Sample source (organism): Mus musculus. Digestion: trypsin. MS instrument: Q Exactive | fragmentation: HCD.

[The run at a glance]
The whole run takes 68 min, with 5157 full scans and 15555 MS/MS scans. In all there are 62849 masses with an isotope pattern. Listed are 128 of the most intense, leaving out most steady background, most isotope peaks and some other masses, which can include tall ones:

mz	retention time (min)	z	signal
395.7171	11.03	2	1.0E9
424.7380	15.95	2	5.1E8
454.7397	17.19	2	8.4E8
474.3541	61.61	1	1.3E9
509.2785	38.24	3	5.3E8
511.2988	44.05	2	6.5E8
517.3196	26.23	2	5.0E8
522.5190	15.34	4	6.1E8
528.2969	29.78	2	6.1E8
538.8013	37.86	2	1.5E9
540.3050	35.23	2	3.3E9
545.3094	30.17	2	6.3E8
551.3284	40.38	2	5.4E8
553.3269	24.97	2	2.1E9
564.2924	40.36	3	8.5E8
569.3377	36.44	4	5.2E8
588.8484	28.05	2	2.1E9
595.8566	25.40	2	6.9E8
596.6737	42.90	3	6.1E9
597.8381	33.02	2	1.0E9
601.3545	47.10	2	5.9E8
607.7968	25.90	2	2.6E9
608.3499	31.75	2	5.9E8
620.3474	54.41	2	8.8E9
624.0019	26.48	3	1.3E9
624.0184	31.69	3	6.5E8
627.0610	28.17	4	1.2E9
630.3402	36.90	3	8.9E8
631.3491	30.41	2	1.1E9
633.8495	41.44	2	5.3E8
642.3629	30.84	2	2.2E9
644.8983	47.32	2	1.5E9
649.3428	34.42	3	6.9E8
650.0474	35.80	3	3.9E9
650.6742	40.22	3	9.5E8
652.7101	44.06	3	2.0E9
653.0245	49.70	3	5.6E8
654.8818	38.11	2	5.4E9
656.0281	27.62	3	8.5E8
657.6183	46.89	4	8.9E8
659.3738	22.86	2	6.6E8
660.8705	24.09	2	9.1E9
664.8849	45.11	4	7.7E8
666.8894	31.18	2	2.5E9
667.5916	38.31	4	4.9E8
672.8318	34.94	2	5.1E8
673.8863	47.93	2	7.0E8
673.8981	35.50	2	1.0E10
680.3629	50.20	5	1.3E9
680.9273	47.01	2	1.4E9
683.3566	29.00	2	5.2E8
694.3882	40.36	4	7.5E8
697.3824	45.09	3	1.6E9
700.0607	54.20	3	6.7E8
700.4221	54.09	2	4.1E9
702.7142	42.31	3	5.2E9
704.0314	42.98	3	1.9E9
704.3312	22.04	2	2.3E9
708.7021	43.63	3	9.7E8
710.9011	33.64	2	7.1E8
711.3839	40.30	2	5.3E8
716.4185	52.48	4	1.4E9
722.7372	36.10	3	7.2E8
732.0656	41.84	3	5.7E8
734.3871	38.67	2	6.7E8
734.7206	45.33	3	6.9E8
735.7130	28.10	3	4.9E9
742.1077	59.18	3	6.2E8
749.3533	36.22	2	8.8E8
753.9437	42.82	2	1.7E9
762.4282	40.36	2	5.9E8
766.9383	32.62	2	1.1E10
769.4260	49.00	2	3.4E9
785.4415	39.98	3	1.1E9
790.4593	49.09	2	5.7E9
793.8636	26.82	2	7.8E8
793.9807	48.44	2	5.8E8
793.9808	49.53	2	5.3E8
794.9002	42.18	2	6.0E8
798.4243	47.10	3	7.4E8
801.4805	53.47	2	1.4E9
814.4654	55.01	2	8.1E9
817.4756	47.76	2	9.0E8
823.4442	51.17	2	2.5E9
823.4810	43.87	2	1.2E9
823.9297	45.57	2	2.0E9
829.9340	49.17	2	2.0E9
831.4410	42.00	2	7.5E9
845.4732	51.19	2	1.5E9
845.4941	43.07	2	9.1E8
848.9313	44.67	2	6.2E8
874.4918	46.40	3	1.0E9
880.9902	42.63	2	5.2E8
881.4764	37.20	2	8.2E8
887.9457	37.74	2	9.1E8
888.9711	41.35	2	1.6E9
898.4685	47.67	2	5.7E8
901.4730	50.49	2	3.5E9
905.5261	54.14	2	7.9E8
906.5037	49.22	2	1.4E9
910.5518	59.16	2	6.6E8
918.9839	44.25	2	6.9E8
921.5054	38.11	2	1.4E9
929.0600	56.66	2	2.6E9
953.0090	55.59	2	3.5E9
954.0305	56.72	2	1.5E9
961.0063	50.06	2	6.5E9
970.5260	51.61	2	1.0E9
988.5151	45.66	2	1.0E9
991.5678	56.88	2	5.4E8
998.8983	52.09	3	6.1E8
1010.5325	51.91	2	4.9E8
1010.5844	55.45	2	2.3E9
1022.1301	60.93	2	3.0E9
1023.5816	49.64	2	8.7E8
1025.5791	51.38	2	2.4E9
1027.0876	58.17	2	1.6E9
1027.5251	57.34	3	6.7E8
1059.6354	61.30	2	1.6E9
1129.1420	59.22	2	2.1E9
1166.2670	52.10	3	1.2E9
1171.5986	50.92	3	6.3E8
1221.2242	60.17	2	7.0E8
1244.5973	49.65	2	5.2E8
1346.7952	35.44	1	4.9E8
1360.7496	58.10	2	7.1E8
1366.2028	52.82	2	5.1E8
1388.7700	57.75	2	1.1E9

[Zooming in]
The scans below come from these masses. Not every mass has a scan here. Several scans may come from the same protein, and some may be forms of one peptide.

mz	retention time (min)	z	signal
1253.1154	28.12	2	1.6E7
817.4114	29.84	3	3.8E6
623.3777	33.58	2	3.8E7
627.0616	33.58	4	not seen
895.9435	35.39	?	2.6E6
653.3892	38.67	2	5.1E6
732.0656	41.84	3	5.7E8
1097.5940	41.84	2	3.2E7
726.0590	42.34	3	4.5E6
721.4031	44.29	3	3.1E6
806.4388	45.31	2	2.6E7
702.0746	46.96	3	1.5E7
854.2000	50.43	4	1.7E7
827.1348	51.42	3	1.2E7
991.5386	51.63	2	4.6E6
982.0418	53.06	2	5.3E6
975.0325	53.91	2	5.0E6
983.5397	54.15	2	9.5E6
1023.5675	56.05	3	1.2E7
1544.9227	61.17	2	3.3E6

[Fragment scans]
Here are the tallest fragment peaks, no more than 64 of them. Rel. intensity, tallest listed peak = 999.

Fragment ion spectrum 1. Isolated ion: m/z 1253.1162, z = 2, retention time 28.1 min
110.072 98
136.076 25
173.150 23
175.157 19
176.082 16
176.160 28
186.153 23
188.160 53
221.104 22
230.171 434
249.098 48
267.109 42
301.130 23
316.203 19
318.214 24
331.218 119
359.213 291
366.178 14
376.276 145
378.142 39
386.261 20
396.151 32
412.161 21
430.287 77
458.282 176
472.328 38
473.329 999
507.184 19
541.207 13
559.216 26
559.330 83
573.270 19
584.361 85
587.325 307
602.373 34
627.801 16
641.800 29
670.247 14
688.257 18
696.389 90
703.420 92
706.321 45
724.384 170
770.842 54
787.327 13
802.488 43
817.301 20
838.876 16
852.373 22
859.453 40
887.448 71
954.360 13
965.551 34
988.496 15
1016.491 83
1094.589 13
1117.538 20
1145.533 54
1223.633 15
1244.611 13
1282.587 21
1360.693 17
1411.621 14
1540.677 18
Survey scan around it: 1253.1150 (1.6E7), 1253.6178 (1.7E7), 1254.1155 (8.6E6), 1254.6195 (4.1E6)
Fragment matches:
- 110.072: immonium H
- 136.076: immonium Y
- 230.171: cleaved tag
- 249.098: internal-EH-H2O
- 267.109: internal-EH
- 301.130: internal-HY
- 331.218: a1
- 359.213: b1
- 366.178: internal-VEH
- 376.276: y1
- 378.142: internal-EEH-H2O
- 396.151: internal-EEH
- 430.287: a2
- 458.282: b2
- 473.329: y2
- 559.216: internal-EHYE
- 559.330: a3
- 584.361: y3-H2O
- 587.325: b3
- 602.373: y3
- 641.800: b8(2+)
- 696.389: a4
- 703.420: y4
- 706.321: b9(2+)
- 724.384: b4
- 770.842: b10(2+)
- 802.488: y5
- 852.373: b11(2+)
- 859.453: a5
- 887.448: b5
- 965.551: y6
- 988.496: a6
- 1016.491: b6
- 1094.589: y7
- 1117.538: a7
- 1145.533: b7
- 1223.633: y8
- 1244.611: precursor-NH3(2+)
- 1282.587: b8
- 1360.693: y9
- 1540.677: b10
Proposed peptide: (+229.16)-EVEHYEEHEEYVTEPK(+229.16)
Estimated probability: 99%
Competing matches: n/a
Source protein: Titin (Ttn, A2ASS6)

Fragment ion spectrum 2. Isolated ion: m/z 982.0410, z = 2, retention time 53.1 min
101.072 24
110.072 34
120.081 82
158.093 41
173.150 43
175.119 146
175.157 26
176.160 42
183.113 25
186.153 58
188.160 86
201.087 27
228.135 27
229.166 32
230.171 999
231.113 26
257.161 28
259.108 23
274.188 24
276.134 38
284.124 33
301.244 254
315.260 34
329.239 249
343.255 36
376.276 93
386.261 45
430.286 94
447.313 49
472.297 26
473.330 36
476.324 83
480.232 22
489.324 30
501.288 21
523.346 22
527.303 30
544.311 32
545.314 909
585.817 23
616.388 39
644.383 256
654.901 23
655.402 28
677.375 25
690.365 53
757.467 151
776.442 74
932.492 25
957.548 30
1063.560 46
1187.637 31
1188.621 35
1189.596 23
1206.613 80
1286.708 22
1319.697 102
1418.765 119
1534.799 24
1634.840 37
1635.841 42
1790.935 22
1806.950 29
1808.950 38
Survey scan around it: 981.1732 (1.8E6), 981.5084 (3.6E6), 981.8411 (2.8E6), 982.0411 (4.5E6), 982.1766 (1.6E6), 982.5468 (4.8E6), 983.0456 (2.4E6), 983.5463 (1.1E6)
Fragment matches:
- 101.072: immonium Q
- 120.081: immonium F
- 158.093: y1-NH3
- 175.119: y1
- 201.087: internal-E(+14.02)G
- 228.135: internal-VQ
- 230.171: cleaved tag
- 257.161: y2-NH3
- 274.188: y2
- 276.134: internal-QF
- 301.244: a1
- 329.239: b1
- 430.286: b2
- 527.303: b3-H2O
- 545.314: b3
- 616.388: a4
- 644.383: b4
- 677.375: y5
- 757.467: b5
- 776.442: y6
- 957.548: b7
- 1063.560: y9
- 1187.637: b9
- 1189.596: y10-NH3
- 1206.613: y10
- 1286.708: b10
- 1319.697: y11
- 1418.765: y12
- 1634.840: y14
- 1635.841: y14 iso1
Proposed peptide: (+229.16)-VTDVIE(+14.02)GTEVQFQVR
Estimated probability: 90%
Competing matches: n/a
Source protein: Titin (Ttn, A2ASS6)

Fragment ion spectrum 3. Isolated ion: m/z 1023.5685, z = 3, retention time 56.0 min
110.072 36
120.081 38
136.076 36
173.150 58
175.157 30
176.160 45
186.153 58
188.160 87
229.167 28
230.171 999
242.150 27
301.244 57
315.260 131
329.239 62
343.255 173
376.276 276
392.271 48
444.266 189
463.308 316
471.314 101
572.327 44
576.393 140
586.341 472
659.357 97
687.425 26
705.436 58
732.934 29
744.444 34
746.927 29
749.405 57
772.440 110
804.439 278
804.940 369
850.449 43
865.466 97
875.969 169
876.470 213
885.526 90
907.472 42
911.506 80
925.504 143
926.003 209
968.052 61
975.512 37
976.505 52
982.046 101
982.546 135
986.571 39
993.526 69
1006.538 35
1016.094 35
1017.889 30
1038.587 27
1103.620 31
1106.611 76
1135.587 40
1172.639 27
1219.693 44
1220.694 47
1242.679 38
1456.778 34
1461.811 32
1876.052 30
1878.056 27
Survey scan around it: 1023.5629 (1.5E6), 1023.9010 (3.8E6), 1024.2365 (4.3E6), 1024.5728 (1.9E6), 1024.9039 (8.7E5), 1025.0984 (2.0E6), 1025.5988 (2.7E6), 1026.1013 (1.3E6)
Fragment matches:
- 136.076: immonium Y
- 230.171: cleaved tag
- 242.150: internal-LQ
- 315.260: a1
- 343.255: b1
- 376.276: y1
- 463.308: y2
- 471.314: b2
- 576.393: y3
- 586.341: b3
- 687.425: y4-H2O
- 705.436: y4
- 746.927: b9(2+)
- 749.405: b4
- 804.439: b10(2+)
- 804.940: b10(2+) iso1
- 850.449: b5
- 865.466: y5
- 875.969: b11(2+)
- 876.470: b11(2+) iso1
- 907.472: b6
- 925.504: b12(2+)
- 926.003: b12(2+) iso1
- 975.512: y6-H2O
- 976.505: y6-NH3
- 982.046: b13(2+)
- 982.546: b13(2+) iso1
- 993.526: y6
- 1006.538: b7
- 1017.889: precursor-NH3(3+)
- 1038.587: b14(2+)
- 1106.611: y7
- 1135.587: b8
- 1219.693: y8
- 1220.694: y8 iso1
- 1461.811: y10
Proposed peptide: (+229.16)-LQDYTGVEK(+229.16)DE(+14.02)VILQC(+57.02)EISK(+229.16)
Estimated probability: 90%
Competing matches: n/a
Source protein: Titin (Ttn, A2ASS6)

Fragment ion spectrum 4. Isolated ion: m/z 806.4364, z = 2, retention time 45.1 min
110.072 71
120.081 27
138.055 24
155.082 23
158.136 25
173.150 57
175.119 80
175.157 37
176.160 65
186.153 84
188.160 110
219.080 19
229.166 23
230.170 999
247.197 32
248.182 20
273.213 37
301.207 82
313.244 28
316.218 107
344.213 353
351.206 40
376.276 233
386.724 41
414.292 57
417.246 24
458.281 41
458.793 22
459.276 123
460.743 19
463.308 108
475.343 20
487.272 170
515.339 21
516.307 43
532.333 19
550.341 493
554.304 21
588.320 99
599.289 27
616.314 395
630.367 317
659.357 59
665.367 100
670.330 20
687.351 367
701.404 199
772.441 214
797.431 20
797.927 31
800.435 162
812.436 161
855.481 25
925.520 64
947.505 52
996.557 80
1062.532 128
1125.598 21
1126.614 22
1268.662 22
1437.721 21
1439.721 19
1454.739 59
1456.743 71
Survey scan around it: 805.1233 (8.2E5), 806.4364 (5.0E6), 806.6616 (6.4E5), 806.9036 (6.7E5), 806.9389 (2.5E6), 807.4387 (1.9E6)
Fragment matches:
- 120.081: immonium F
- 230.170: cleaved tag
- 316.218: a1
- 344.213: b1
- 376.276: y1
- 459.276: a2
- 463.308: y2
- 487.272: b2
- 532.333: y3-H2O
- 550.341: y3
- 554.304: y8-H2O(2+)
- 588.320: a3
- 599.289: b3-NH3
- 616.314: b3
- 659.357: a4
- 665.367: y4
- 670.330: b4-NH3
- 687.351: b4
- 772.441: a5
- 797.431: precursor-H2O(2+)
- 797.927: precursor-NH3(2+)
- 800.435: b5
- 812.436: y5
- 925.520: y6
- 947.505: b6
- 996.557: y7
- 1062.532: b7
- 1125.598: y8
- 1268.662: y9
Proposed peptide: (+229.16)-NE(+14.02)EAIFDSSK(+229.16)
Estimated probability: 90%
Competing matches: n/a
Source protein: Titin (Ttn, A2ASS6)

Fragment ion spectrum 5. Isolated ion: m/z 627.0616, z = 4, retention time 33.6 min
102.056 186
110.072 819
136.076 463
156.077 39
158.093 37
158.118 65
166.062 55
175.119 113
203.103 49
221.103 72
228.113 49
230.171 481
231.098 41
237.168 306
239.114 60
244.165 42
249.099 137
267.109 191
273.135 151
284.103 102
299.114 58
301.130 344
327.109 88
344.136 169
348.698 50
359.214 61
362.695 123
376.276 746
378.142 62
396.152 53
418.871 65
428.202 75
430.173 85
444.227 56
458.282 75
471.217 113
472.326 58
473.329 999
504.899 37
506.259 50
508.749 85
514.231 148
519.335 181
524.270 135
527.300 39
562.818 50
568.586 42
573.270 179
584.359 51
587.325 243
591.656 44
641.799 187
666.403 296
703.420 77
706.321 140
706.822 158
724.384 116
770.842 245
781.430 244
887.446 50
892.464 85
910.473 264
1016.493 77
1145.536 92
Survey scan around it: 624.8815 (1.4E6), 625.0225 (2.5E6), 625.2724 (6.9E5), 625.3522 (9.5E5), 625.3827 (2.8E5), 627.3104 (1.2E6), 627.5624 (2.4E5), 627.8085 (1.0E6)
Same neutral mass as scan 1, at another charge, but 5 min later. Shared peaks include that scan's b6, b7, b8(2+), b9(2+), b10(2+), y1, y2 and y4.
Fragment matches:
- 102.056: immonium E
- 110.072: immonium H
- 136.076: immonium Y
- 203.103: internal-TE-CO
- 230.171: cleaved tag
- 231.098: internal-TE
- 237.168: y2(2+)
- 239.114: internal-EH-CO
- 249.099: internal-EH-H2O
- 267.109: internal-EH
- 273.135: internal-HY-CO
- 301.130: internal-HY
- 359.214: b1
- 362.695: b4(2+)
- 376.276: y1
- 378.142: internal-EEH-H2O
- 396.152: internal-EEH
- 428.202: b8(3+)
- 430.173: internal-EHY
- 444.227: b5(2+)
- 458.282: b2
- 471.217: b9(3+)
- 473.329: y2
- 508.749: b6(2+)
- 514.231: b10(3+)
- 568.586: b11(3+)
- 573.270: b7(2+)
- 584.359: y3-H2O
- 587.325: b3
- 641.799: b8(2+)
- 703.420: y4
- 706.321: b9(2+)
- 706.822: b9(2+) iso1
- 724.384: b4
- 770.842: b10(2+)
- 887.446: b5
- 1016.493: b6
- 1145.536: b7
Proposed peptide: (+229.16)-EVEHYEEHEEYVTEPK(+229.16)
Estimated probability: 99%
Competing matches: n/a
Source protein: Titin (Ttn, A2ASS6)

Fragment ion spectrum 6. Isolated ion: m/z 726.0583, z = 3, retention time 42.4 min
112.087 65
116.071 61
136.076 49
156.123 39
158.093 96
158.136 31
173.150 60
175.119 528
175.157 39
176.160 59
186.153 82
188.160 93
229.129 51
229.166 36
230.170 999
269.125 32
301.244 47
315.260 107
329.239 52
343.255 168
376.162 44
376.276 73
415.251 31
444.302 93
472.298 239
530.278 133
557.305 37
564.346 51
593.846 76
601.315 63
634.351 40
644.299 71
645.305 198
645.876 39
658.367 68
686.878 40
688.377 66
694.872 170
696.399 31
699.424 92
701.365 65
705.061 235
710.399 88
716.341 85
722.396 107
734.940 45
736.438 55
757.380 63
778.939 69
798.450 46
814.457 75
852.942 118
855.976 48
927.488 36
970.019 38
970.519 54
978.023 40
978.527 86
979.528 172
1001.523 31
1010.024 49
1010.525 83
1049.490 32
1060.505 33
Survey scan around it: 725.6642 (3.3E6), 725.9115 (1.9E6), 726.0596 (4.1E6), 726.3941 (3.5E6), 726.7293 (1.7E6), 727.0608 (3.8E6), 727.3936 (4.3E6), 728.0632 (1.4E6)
Fragment matches:
- 112.087: immonium R-NH3
- 136.076: immonium Y
- 158.093: y1-NH3
- 175.119: y1
- 230.170: cleaved tag
- 315.260: a1
- 343.255: b1
- 444.302: a2
- 472.298: b2
- 564.346: b6(2+)
- 644.299: y6
- 645.876: b7(2+)
- 694.872: y10-H2O(2+)
- 710.399: b8(2+)
- 757.380: y7
- 852.942: y13(2+)
- 1001.523: b14(2+)
- 1049.490: y9
Proposed peptide: (+229.16)-LEPSNK(+229.16)YEISID(-18.01)GDR
Estimated probability: 40%
Competing matches: (+229.16)-LEPSNK(+229.16)YEISIDGD(-18.01)R (40%); (+229.16)-LEPSNK(+229.16)YEIS(-18.01)IDGDR (5%)
These differ only in where the modification sits.
Source protein: Titin (Ttn, A2ASS6)

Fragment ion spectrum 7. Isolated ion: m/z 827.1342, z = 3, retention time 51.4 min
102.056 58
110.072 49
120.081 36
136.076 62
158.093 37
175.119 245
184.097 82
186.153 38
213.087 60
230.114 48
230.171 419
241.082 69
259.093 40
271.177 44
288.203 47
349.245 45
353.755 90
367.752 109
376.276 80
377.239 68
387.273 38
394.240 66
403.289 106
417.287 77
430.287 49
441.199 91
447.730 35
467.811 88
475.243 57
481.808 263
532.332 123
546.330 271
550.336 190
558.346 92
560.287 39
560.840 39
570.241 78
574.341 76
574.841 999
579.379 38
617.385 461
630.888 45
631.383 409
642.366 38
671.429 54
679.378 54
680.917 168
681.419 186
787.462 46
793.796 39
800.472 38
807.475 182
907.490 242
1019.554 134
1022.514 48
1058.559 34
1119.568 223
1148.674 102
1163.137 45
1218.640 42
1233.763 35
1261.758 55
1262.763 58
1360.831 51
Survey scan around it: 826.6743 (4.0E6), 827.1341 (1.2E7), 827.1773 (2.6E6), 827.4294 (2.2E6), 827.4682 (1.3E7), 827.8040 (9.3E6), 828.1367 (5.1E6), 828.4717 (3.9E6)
Fragment matches:
- 102.056: immonium E
- 120.081: immonium F
- 136.076: immonium Y
- 158.093: y1-NH3
- 175.119: y1
- 213.087: internal-PD
- 230.171: cleaved tag
- 241.082: internal-EE-H2O
- 259.093: internal-EE
- 271.177: y2-NH3
- 288.203: y2
- 349.245: a1
- 367.752: b2(2+)
- 377.239: b1
- 387.273: y3
- 417.287: b3(2+)
- 441.199: internal-PDK(+100.02)
- 481.808: b4(2+)
- 546.330: b5(2+)
- 550.336: y4
- 560.287: y8(2+)
- 570.241: internal-PDK(+100.02)E
- 574.841: b6(2+)
- 631.383: b7(2+)
- 679.378: y5
- 680.917: b8(2+)
- 681.419: b8(2+) iso1
- 907.490: y6
- 1022.514: y7
- 1119.568: y8
- 1148.674: b6
- 1218.640: y9
- 1233.763: a7
- 1261.758: b7
- 1262.763: b7 iso1
- 1360.831: b8
Proposed peptide: (+229.16)-FK(+229.16)VEEGIVPDK(+100.02)EYVLR
Estimated probability: 90%
Competing matches: n/a
Source protein: Titin (Ttn, A2ASS6)

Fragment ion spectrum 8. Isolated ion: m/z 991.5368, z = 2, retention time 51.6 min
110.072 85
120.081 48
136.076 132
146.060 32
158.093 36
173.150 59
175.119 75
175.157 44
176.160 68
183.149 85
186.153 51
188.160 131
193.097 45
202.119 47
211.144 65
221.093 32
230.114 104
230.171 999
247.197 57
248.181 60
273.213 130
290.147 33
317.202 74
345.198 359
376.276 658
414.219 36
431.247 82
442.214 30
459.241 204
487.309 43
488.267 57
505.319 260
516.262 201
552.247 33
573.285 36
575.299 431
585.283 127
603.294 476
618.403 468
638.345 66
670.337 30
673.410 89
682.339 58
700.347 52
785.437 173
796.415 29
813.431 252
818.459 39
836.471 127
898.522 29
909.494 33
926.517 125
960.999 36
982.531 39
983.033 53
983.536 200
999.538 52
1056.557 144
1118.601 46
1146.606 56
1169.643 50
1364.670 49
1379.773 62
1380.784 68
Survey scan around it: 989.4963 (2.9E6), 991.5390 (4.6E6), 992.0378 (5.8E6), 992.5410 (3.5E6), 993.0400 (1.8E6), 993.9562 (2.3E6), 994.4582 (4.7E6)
Fragment matches:
- 136.076: immonium Y
- 183.149: internal-PI-CO
- 193.097: internal-GY-CO
- 211.144: internal-PI
- 221.093: internal-GY
- 230.171: cleaved tag
- 317.202: a1
- 345.198: b1
- 376.276: y1
- 431.247: a2
- 442.214: b2-NH3
- 459.241: b2
- 487.309: y2-H2O
- 488.267: a3
- 505.319: y2
- 516.262: b3
- 552.247: internal-LGYW(+31.99)
- 575.299: a4
- 585.283: b4-H2O
- 603.294: b4
- 618.403: y3
- 682.339: b5-H2O
- 700.347: b5
- 785.437: a6
- 813.431: b6
- 818.459: y4-H2O
- 836.471: y4
- 898.522: a7
- 909.494: b7-NH3
- 926.517: b7
- 982.531: precursor-H2O(2+)
- 983.033: precursor-H2O(2+) iso1
- 983.536: b8
- 999.538: y5
- 1056.557: y6
- 1118.601: a9
- 1146.606: b9
- 1169.643: y7
- 1364.670: b10
- 1379.773: y9
- 1380.784: y9 iso1
Proposed peptide: (+229.16)-DNGSPILGYW(+31.99)LEK(+229.16)
Estimated probability: 90%
Competing matches: n/a
Source protein: Titin (Ttn, A2ASS6)

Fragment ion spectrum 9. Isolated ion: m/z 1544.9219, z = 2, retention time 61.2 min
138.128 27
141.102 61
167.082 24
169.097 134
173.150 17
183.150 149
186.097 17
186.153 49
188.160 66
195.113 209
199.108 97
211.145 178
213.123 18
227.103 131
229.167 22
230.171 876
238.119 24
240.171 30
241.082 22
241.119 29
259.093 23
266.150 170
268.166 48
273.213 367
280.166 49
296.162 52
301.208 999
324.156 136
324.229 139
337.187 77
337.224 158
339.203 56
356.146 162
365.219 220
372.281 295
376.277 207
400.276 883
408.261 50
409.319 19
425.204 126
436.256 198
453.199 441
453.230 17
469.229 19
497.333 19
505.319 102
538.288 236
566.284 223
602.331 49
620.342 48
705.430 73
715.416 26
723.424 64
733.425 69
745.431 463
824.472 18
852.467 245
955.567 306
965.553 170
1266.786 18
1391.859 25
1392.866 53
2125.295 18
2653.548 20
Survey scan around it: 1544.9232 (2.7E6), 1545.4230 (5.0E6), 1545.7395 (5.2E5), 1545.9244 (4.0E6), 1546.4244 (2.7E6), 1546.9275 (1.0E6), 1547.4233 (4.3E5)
Fragment matches:
- 141.102: internal-PA-CO
- 169.097: internal-PA
- 183.150: internal-IP-CO
- 195.113: internal-PP
- 199.108: internal-PE-CO
- 211.145: internal-IP
- 213.123: internal-PE(+14.02)-CO
- 227.103: internal-PE
- 230.171: cleaved tag
- 241.082: internal-EE-H2O
- 241.119: internal-PE(+14.02)
- 259.093: internal-EE
- 266.150: internal-PPA
- 268.166: internal-PAV
- 273.213: a1
- 301.208: b1
- 324.156: internal-PPE
- 324.229: internal-IPL
- 339.203: internal-PAVA
- 356.146: internal-PEE
- 365.219: internal-PPAV
- 372.281: a2
- 376.277: y1
- 400.276: b2
- 436.256: internal-PPAVA
- 453.199: internal-PPEE
- 469.229: internal-PEEI
- 497.333: b3
- 505.319: y2
- 566.284: internal-PPEEI
- 723.424: b5
- 745.431: y4
- 824.472: a6
- 852.467: b6
- 955.567: y6
- 965.553: b7
Proposed peptide: (+229.16)-AVPPEEIPPAVAPSIPLLLPLPE(+14.02)EK(+229.16)
Estimated probability: 40%
Competing matches: something else (60%)
Source protein: Titin (Ttn, A2ASS6), if the peptide is right

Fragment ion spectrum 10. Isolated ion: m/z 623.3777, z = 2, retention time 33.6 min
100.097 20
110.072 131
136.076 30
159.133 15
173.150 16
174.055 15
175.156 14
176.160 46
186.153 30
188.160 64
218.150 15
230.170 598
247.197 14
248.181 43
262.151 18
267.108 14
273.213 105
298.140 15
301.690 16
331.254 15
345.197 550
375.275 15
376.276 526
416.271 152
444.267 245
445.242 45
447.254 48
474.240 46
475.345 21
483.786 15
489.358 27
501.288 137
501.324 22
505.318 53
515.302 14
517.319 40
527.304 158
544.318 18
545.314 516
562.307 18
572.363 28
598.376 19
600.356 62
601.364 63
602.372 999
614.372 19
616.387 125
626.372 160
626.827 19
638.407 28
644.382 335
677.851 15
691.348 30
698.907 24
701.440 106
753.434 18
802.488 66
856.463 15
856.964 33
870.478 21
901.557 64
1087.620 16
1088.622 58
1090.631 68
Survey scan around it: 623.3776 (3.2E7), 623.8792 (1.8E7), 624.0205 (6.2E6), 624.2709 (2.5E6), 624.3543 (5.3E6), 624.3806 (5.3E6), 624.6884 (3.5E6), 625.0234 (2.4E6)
Fragment matches:
- 230.170: cleaved tag
- 345.197: b1
- 376.276: y1
- 416.271: a2
- 444.267: b2
- 505.318: y2
- 517.319: a3
- 527.304: b3-H2O
- 545.314: b3
- 602.372: y3
- 614.372: precursor-H2O(2+)
- 616.387: a4
- 626.372: b4-H2O
- 644.382: b4
- 701.440: y4
- 802.488: y5
- 870.478: b6
- 901.557: y6
Proposed peptide: (+229.16)-DVTVPEK(+229.16)
Estimated probability: 99%
Competing matches: n/a
Source protein: Titin (Ttn, A2ASS6)

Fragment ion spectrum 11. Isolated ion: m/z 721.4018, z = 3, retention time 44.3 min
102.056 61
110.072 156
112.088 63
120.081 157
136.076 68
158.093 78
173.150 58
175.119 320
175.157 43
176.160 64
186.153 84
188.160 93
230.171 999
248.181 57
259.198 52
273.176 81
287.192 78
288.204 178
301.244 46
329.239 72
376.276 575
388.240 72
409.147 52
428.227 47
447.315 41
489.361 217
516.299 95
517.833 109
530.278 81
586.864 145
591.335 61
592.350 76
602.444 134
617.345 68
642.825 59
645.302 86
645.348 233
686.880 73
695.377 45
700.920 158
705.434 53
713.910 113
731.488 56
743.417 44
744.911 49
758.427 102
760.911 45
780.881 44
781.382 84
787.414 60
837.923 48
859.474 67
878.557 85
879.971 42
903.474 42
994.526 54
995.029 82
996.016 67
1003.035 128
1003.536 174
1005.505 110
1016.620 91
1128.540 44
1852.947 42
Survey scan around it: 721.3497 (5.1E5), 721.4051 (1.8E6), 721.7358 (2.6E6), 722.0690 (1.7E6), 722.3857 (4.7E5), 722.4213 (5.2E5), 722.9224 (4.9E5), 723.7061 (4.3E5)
Fragment matches:
- 102.056: immonium E
- 112.088: immonium R-NH3
- 120.081: immonium F
- 230.171: cleaved tag
- 259.198: a1
- 287.192: b1
- 376.276: y1
- 388.240: b2
- 489.361: y2
- 516.299: b3
- 517.833: y6(2+)
- 602.444: y3
- 617.345: a4
- 642.825: b10(2+)
- 645.348: b4
- 731.488: y4
- 758.427: b5
- 780.881: b12(2+)
- 859.474: b6
- 878.557: y5
- 1128.540: b9
Proposed peptide: (+229.16)-GTQEITGD(-18.01)DRFELIK(+229.16)
Estimated probability: 45%
Competing matches: (+229.16)-GTQEITGDD(-18.01)RFELIK(+229.16) (45%)
These differ only in where the modification sits.
Source protein: Titin (Ttn, A2ASS6)

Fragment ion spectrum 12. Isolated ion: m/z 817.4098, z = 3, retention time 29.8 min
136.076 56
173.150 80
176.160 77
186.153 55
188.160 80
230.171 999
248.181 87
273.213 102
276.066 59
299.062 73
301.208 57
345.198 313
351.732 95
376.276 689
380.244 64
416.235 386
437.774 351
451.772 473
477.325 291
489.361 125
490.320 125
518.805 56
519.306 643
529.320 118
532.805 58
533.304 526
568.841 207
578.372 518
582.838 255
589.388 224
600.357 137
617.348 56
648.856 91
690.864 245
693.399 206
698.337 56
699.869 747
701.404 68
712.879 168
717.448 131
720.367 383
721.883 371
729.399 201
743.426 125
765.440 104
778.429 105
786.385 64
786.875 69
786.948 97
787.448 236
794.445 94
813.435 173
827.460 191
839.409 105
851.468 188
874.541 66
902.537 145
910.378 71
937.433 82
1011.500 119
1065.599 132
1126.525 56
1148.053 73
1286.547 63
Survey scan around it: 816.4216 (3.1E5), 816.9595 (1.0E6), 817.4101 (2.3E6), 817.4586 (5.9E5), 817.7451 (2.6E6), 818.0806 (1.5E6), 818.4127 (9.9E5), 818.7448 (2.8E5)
Fragment matches:
- 136.076: immonium Y
- 230.171: cleaved tag
- 345.198: b1
- 351.732: b2(2+)
- 376.276: y1
- 380.244: b3(2+)
- 451.772: b4(2+)
- 477.325: y2
- 533.304: b5(2+)
- 578.372: y3
- 582.838: b6(2+)
- 693.399: y4
- 720.367: b8(2+)
- 794.445: y5
- 851.468: y6
- 874.541: a4
- 902.537: b4
- 1011.500: y7
- 1065.599: b5
- 1126.525: y8
- 1286.547: y9
Proposed peptide: (+229.16)-DK(+229.16)GE(+14.02)YVC(+57.02)DC(+57.02)GTDTTK(+229.16)
Estimated probability: 90%
Competing matches: n/a
Source protein: Titin (Ttn, A2ASS6)

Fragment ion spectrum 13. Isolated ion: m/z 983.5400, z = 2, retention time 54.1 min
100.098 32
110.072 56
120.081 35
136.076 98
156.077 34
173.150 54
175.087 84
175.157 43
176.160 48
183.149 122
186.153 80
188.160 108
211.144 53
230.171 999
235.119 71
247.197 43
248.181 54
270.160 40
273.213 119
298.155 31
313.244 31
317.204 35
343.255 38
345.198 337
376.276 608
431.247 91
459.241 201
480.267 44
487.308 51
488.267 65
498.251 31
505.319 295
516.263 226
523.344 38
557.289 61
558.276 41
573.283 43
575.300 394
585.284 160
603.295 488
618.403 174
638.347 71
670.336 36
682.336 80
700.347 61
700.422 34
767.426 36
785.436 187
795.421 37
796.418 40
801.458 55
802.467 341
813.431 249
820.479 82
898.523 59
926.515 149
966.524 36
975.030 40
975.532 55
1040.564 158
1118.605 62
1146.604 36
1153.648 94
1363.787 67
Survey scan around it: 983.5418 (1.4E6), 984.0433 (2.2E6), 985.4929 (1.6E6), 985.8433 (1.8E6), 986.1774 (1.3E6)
Against scan 8, the neutral mass is about 15.99 Da lighter. Shared peaks include scan 8's b4, b5, b6, b7, b9, y1, y2 and y3. Shifted by that mass: scan 8's y4 to 820.479, y6 to 1040.564, y7 to 1153.648, y9 to 1363.787.
Fragment matches:
- 136.076: immonium Y
- 183.149: internal-PI-CO
- 211.144: internal-PI
- 230.171: cleaved tag
- 317.204: a1
- 345.198: b1
- 376.276: y1
- 431.247: a2
- 459.241: b2
- 487.308: y2-H2O
- 488.267: a3
- 498.251: b3-H2O
- 505.319: y2
- 516.263: b3
- 575.300: a4
- 585.284: b4-H2O
- 603.295: b4
- 618.403: y3
- 682.336: b5-H2O
- 700.347: b5
- 785.436: a6
- 795.421: b6-H2O
- 802.467: y4-H2O
- 813.431: b6
- 820.479: y4
- 898.523: a7
- 926.515: b7
- 975.030: precursor-NH3(2+)
- 975.532: precursor-NH3(2+) iso1
- 1040.564: y6
- 1118.605: a9
- 1146.604: b9
- 1153.648: y7
- 1363.787: y9
Proposed peptide: (+229.16)-DNGSPILGYW(+15.99)LEK(+229.16)
Estimated probability: 90%
Competing matches: n/a
Source protein: Titin (Ttn, A2ASS6)

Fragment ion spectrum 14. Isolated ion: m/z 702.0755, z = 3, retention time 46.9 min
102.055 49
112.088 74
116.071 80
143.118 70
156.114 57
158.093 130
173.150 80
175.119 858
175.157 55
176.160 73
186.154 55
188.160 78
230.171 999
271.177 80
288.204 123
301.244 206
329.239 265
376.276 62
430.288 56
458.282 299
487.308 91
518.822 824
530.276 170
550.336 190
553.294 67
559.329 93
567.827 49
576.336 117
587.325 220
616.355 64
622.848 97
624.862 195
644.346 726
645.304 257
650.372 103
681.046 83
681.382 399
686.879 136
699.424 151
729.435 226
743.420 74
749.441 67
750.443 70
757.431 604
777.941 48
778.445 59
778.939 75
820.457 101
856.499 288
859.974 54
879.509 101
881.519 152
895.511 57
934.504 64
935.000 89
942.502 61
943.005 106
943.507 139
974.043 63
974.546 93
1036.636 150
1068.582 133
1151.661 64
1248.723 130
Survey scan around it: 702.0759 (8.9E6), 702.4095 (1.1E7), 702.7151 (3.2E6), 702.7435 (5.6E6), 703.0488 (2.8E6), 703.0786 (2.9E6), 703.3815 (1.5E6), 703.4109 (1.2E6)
Compared with scan 7, this peptide measures about 375.18 Da lighter. Shared peaks include scan 7's y1, y2 and y4.
Fragment matches:
- 102.055: immonium E
- 112.088: immonium R-NH3
- 158.093: y1-NH3
- 175.119: y1
- 230.171: cleaved tag
- 271.177: y2-NH3
- 288.204: y2
- 301.244: a1
- 329.239: b1
- 430.288: a2
- 458.282: b2
- 487.308: internal-K(+229.16)E
- 518.822: y6(2+)
- 550.336: y4
- 559.329: a3
- 567.827: y7-NH3(2+)
- 576.336: y7(2+)
- 587.325: b3
- 616.355: a4
- 624.862: y8(2+)
- 644.346: b4
- 650.372: internal-K(+229.16)EY
- 729.435: a5
- 749.441: internal-K(+229.16)EYV
- 750.443: y11-H2O(2+)
- 757.431: b5
- 777.941: b10(2+)
- 778.445: b10(2+) iso1
- 856.499: b6
- 1036.636: y6
- 1068.582: b8
- 1151.661: y7
- 1248.723: y8
Proposed peptide: (+229.16)-VEEGIVPDK(+229.16)EYVLR
Estimated probability: 99%
Competing matches: n/a
Source protein: Titin (Ttn, A2ASS6)

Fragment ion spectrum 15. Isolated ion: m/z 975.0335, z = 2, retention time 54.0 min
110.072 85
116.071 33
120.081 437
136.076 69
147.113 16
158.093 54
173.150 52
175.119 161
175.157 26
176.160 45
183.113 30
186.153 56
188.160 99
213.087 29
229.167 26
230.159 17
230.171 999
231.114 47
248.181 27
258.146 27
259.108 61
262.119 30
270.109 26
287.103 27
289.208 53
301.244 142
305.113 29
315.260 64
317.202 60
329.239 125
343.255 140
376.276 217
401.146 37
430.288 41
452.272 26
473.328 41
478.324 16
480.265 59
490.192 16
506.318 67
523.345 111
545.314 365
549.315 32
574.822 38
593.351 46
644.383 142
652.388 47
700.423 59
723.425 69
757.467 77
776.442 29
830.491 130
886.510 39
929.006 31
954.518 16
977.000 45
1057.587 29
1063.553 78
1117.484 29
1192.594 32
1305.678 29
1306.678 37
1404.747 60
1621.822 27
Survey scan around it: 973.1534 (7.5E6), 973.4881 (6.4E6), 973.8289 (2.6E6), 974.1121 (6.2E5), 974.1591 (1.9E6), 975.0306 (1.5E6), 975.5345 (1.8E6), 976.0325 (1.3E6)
Relative to scan 2, this peptide measures about 14.02 Da lighter. The peaks in common include that scan's b1, b2, b3, b4, b5, y1, y6 and y9. Moved by the same mass: scan 2's y10 to 1192.594, y11 to 1305.678, y12 to 1404.747.
Fragment matches:
- 120.081: immonium F
- 158.093: y1-NH3
- 175.119: y1
- 230.171: cleaved tag
- 301.244: a1
- 329.239: b1
- 430.288: b2
- 545.314: b3
- 549.315: y4
- 644.383: b4
- 757.467: b5
- 776.442: y6
- 886.510: b6
- 1063.553: y9
- 1192.594: y10
- 1305.678: y11
- 1306.678: y11 iso1
- 1404.747: y12
Proposed peptide: (+229.16)-VTDVIEGTEVQFQVR
Estimated probability: 99%
Competing matches: n/a
Source protein: Titin (Ttn, A2ASS6)

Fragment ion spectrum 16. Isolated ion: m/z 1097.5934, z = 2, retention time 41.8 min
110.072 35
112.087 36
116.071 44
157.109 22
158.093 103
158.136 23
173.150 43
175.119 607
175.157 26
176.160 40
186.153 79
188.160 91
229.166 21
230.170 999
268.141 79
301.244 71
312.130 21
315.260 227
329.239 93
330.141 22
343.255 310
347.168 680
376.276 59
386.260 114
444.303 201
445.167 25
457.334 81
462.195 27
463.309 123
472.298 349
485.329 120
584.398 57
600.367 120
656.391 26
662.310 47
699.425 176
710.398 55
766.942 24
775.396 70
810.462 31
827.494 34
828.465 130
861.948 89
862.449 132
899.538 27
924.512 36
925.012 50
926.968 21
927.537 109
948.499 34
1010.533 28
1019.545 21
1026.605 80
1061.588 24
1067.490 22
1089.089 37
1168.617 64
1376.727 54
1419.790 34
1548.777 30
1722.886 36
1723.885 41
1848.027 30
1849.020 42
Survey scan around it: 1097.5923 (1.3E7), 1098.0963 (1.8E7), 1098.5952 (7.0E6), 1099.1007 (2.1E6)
Fragment matches:
- 112.087: immonium R-NH3
- 157.109: y1-H2O
- 158.093: y1-NH3
- 175.119: y1
- 230.170: cleaved tag
- 315.260: a1
- 330.141: y3-NH3
- 343.255: b1
- 347.168: y3
- 444.303: a2
- 445.167: y4-NH3
- 462.195: y4
- 472.298: b2
- 656.391: internal-PSNK(+229.16)
- 662.310: y6
- 710.398: b8(2+)
- 766.942: b9(2+)
- 775.396: y7
- 810.462: b10(2+)
- 861.948: y13(2+)
- 862.449: y13(2+) iso1
- 924.512: b12(2+)
- 925.012: b12(2+) iso1
- 948.499: internal-PSNK(+229.16)YE
- 1010.533: b14(2+)
- 1089.089: precursor-NH3(2+)
- 1419.790: b8
- 1722.886: y13
- 1723.885: y13 iso1
- 1848.027: b12
- 1849.020: b12 iso1
Proposed peptide: (+229.16)-LEPSNK(+229.16)YEISIDGDR
Estimated probability: 99%
Competing matches: n/a
Source protein: Titin (Ttn, A2ASS6)

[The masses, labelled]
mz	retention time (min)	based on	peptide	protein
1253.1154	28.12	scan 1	(+229.16)-EVEHYEEHEEYVTEPK(+229.16)	Ttn
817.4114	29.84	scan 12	(+229.16)-DK(+229.16)GE(+14.02)YVC(+57.02)DC(+57.02)GTDTTK(+229.16)	Ttn
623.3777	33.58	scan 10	(+229.16)-DVTVPEK(+229.16)	Ttn
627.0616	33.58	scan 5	(+229.16)-EVEHYEEHEEYVTEPK(+229.16)	Ttn
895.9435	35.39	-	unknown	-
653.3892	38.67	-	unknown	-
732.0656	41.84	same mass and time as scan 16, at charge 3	(+229.16)-LEPSNK(+229.16)YEISIDGDR	Ttn
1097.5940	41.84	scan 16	(+229.16)-LEPSNK(+229.16)YEISIDGDR	Ttn
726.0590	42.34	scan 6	(+229.16)-LEPSNK(+229.16)YEISID(-18.01)GDR (site uncertain)	Ttn
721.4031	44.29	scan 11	(+229.16)-GTQEITGD(-18.01)DRFELIK(+229.16) (site uncertain)	Ttn
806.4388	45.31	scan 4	(+229.16)-NE(+14.02)EAIFDSSK(+229.16)	Ttn
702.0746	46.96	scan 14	(+229.16)-VEEGIVPDK(+229.16)EYVLR	Ttn
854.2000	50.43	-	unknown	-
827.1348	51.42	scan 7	(+229.16)-FK(+229.16)VEEGIVPDK(+100.02)EYVLR	Ttn
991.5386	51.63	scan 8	(+229.16)-DNGSPILGYW(+31.99)LEK(+229.16)	Ttn
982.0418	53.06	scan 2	(+229.16)-VTDVIE(+14.02)GTEVQFQVR	Ttn
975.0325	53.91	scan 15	(+229.16)-VTDVIEGTEVQFQVR	Ttn
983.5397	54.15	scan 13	(+229.16)-DNGSPILGYW(+15.99)LEK(+229.16)	Ttn
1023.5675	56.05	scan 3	(+229.16)-LQDYTGVEK(+229.16)DE(+14.02)VILQC(+57.02)EISK(+229.16)	Ttn
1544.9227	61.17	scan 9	(+229.16)-AVPPEEIPPAVAPSIPLLLPLPE(+14.02)EK(+229.16) (only a guess)	Ttn, if the peptide is right

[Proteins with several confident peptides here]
- Scans 1, 2, 3, 4, 5, 6, 7, 8, 10, 11, 12, 13, 14, 15 and 16: 11 peptides of Titin (Ttn, A2ASS6). These scans cover residues 9585-9599, 10649-10664, 13283-13289, 13516-13530, 13664-13678, 13813-13832, 14464-14473, 16034-16048, 16133-16148 and 16717-16729 of its 35213 residues. Scan 9 may belong here too.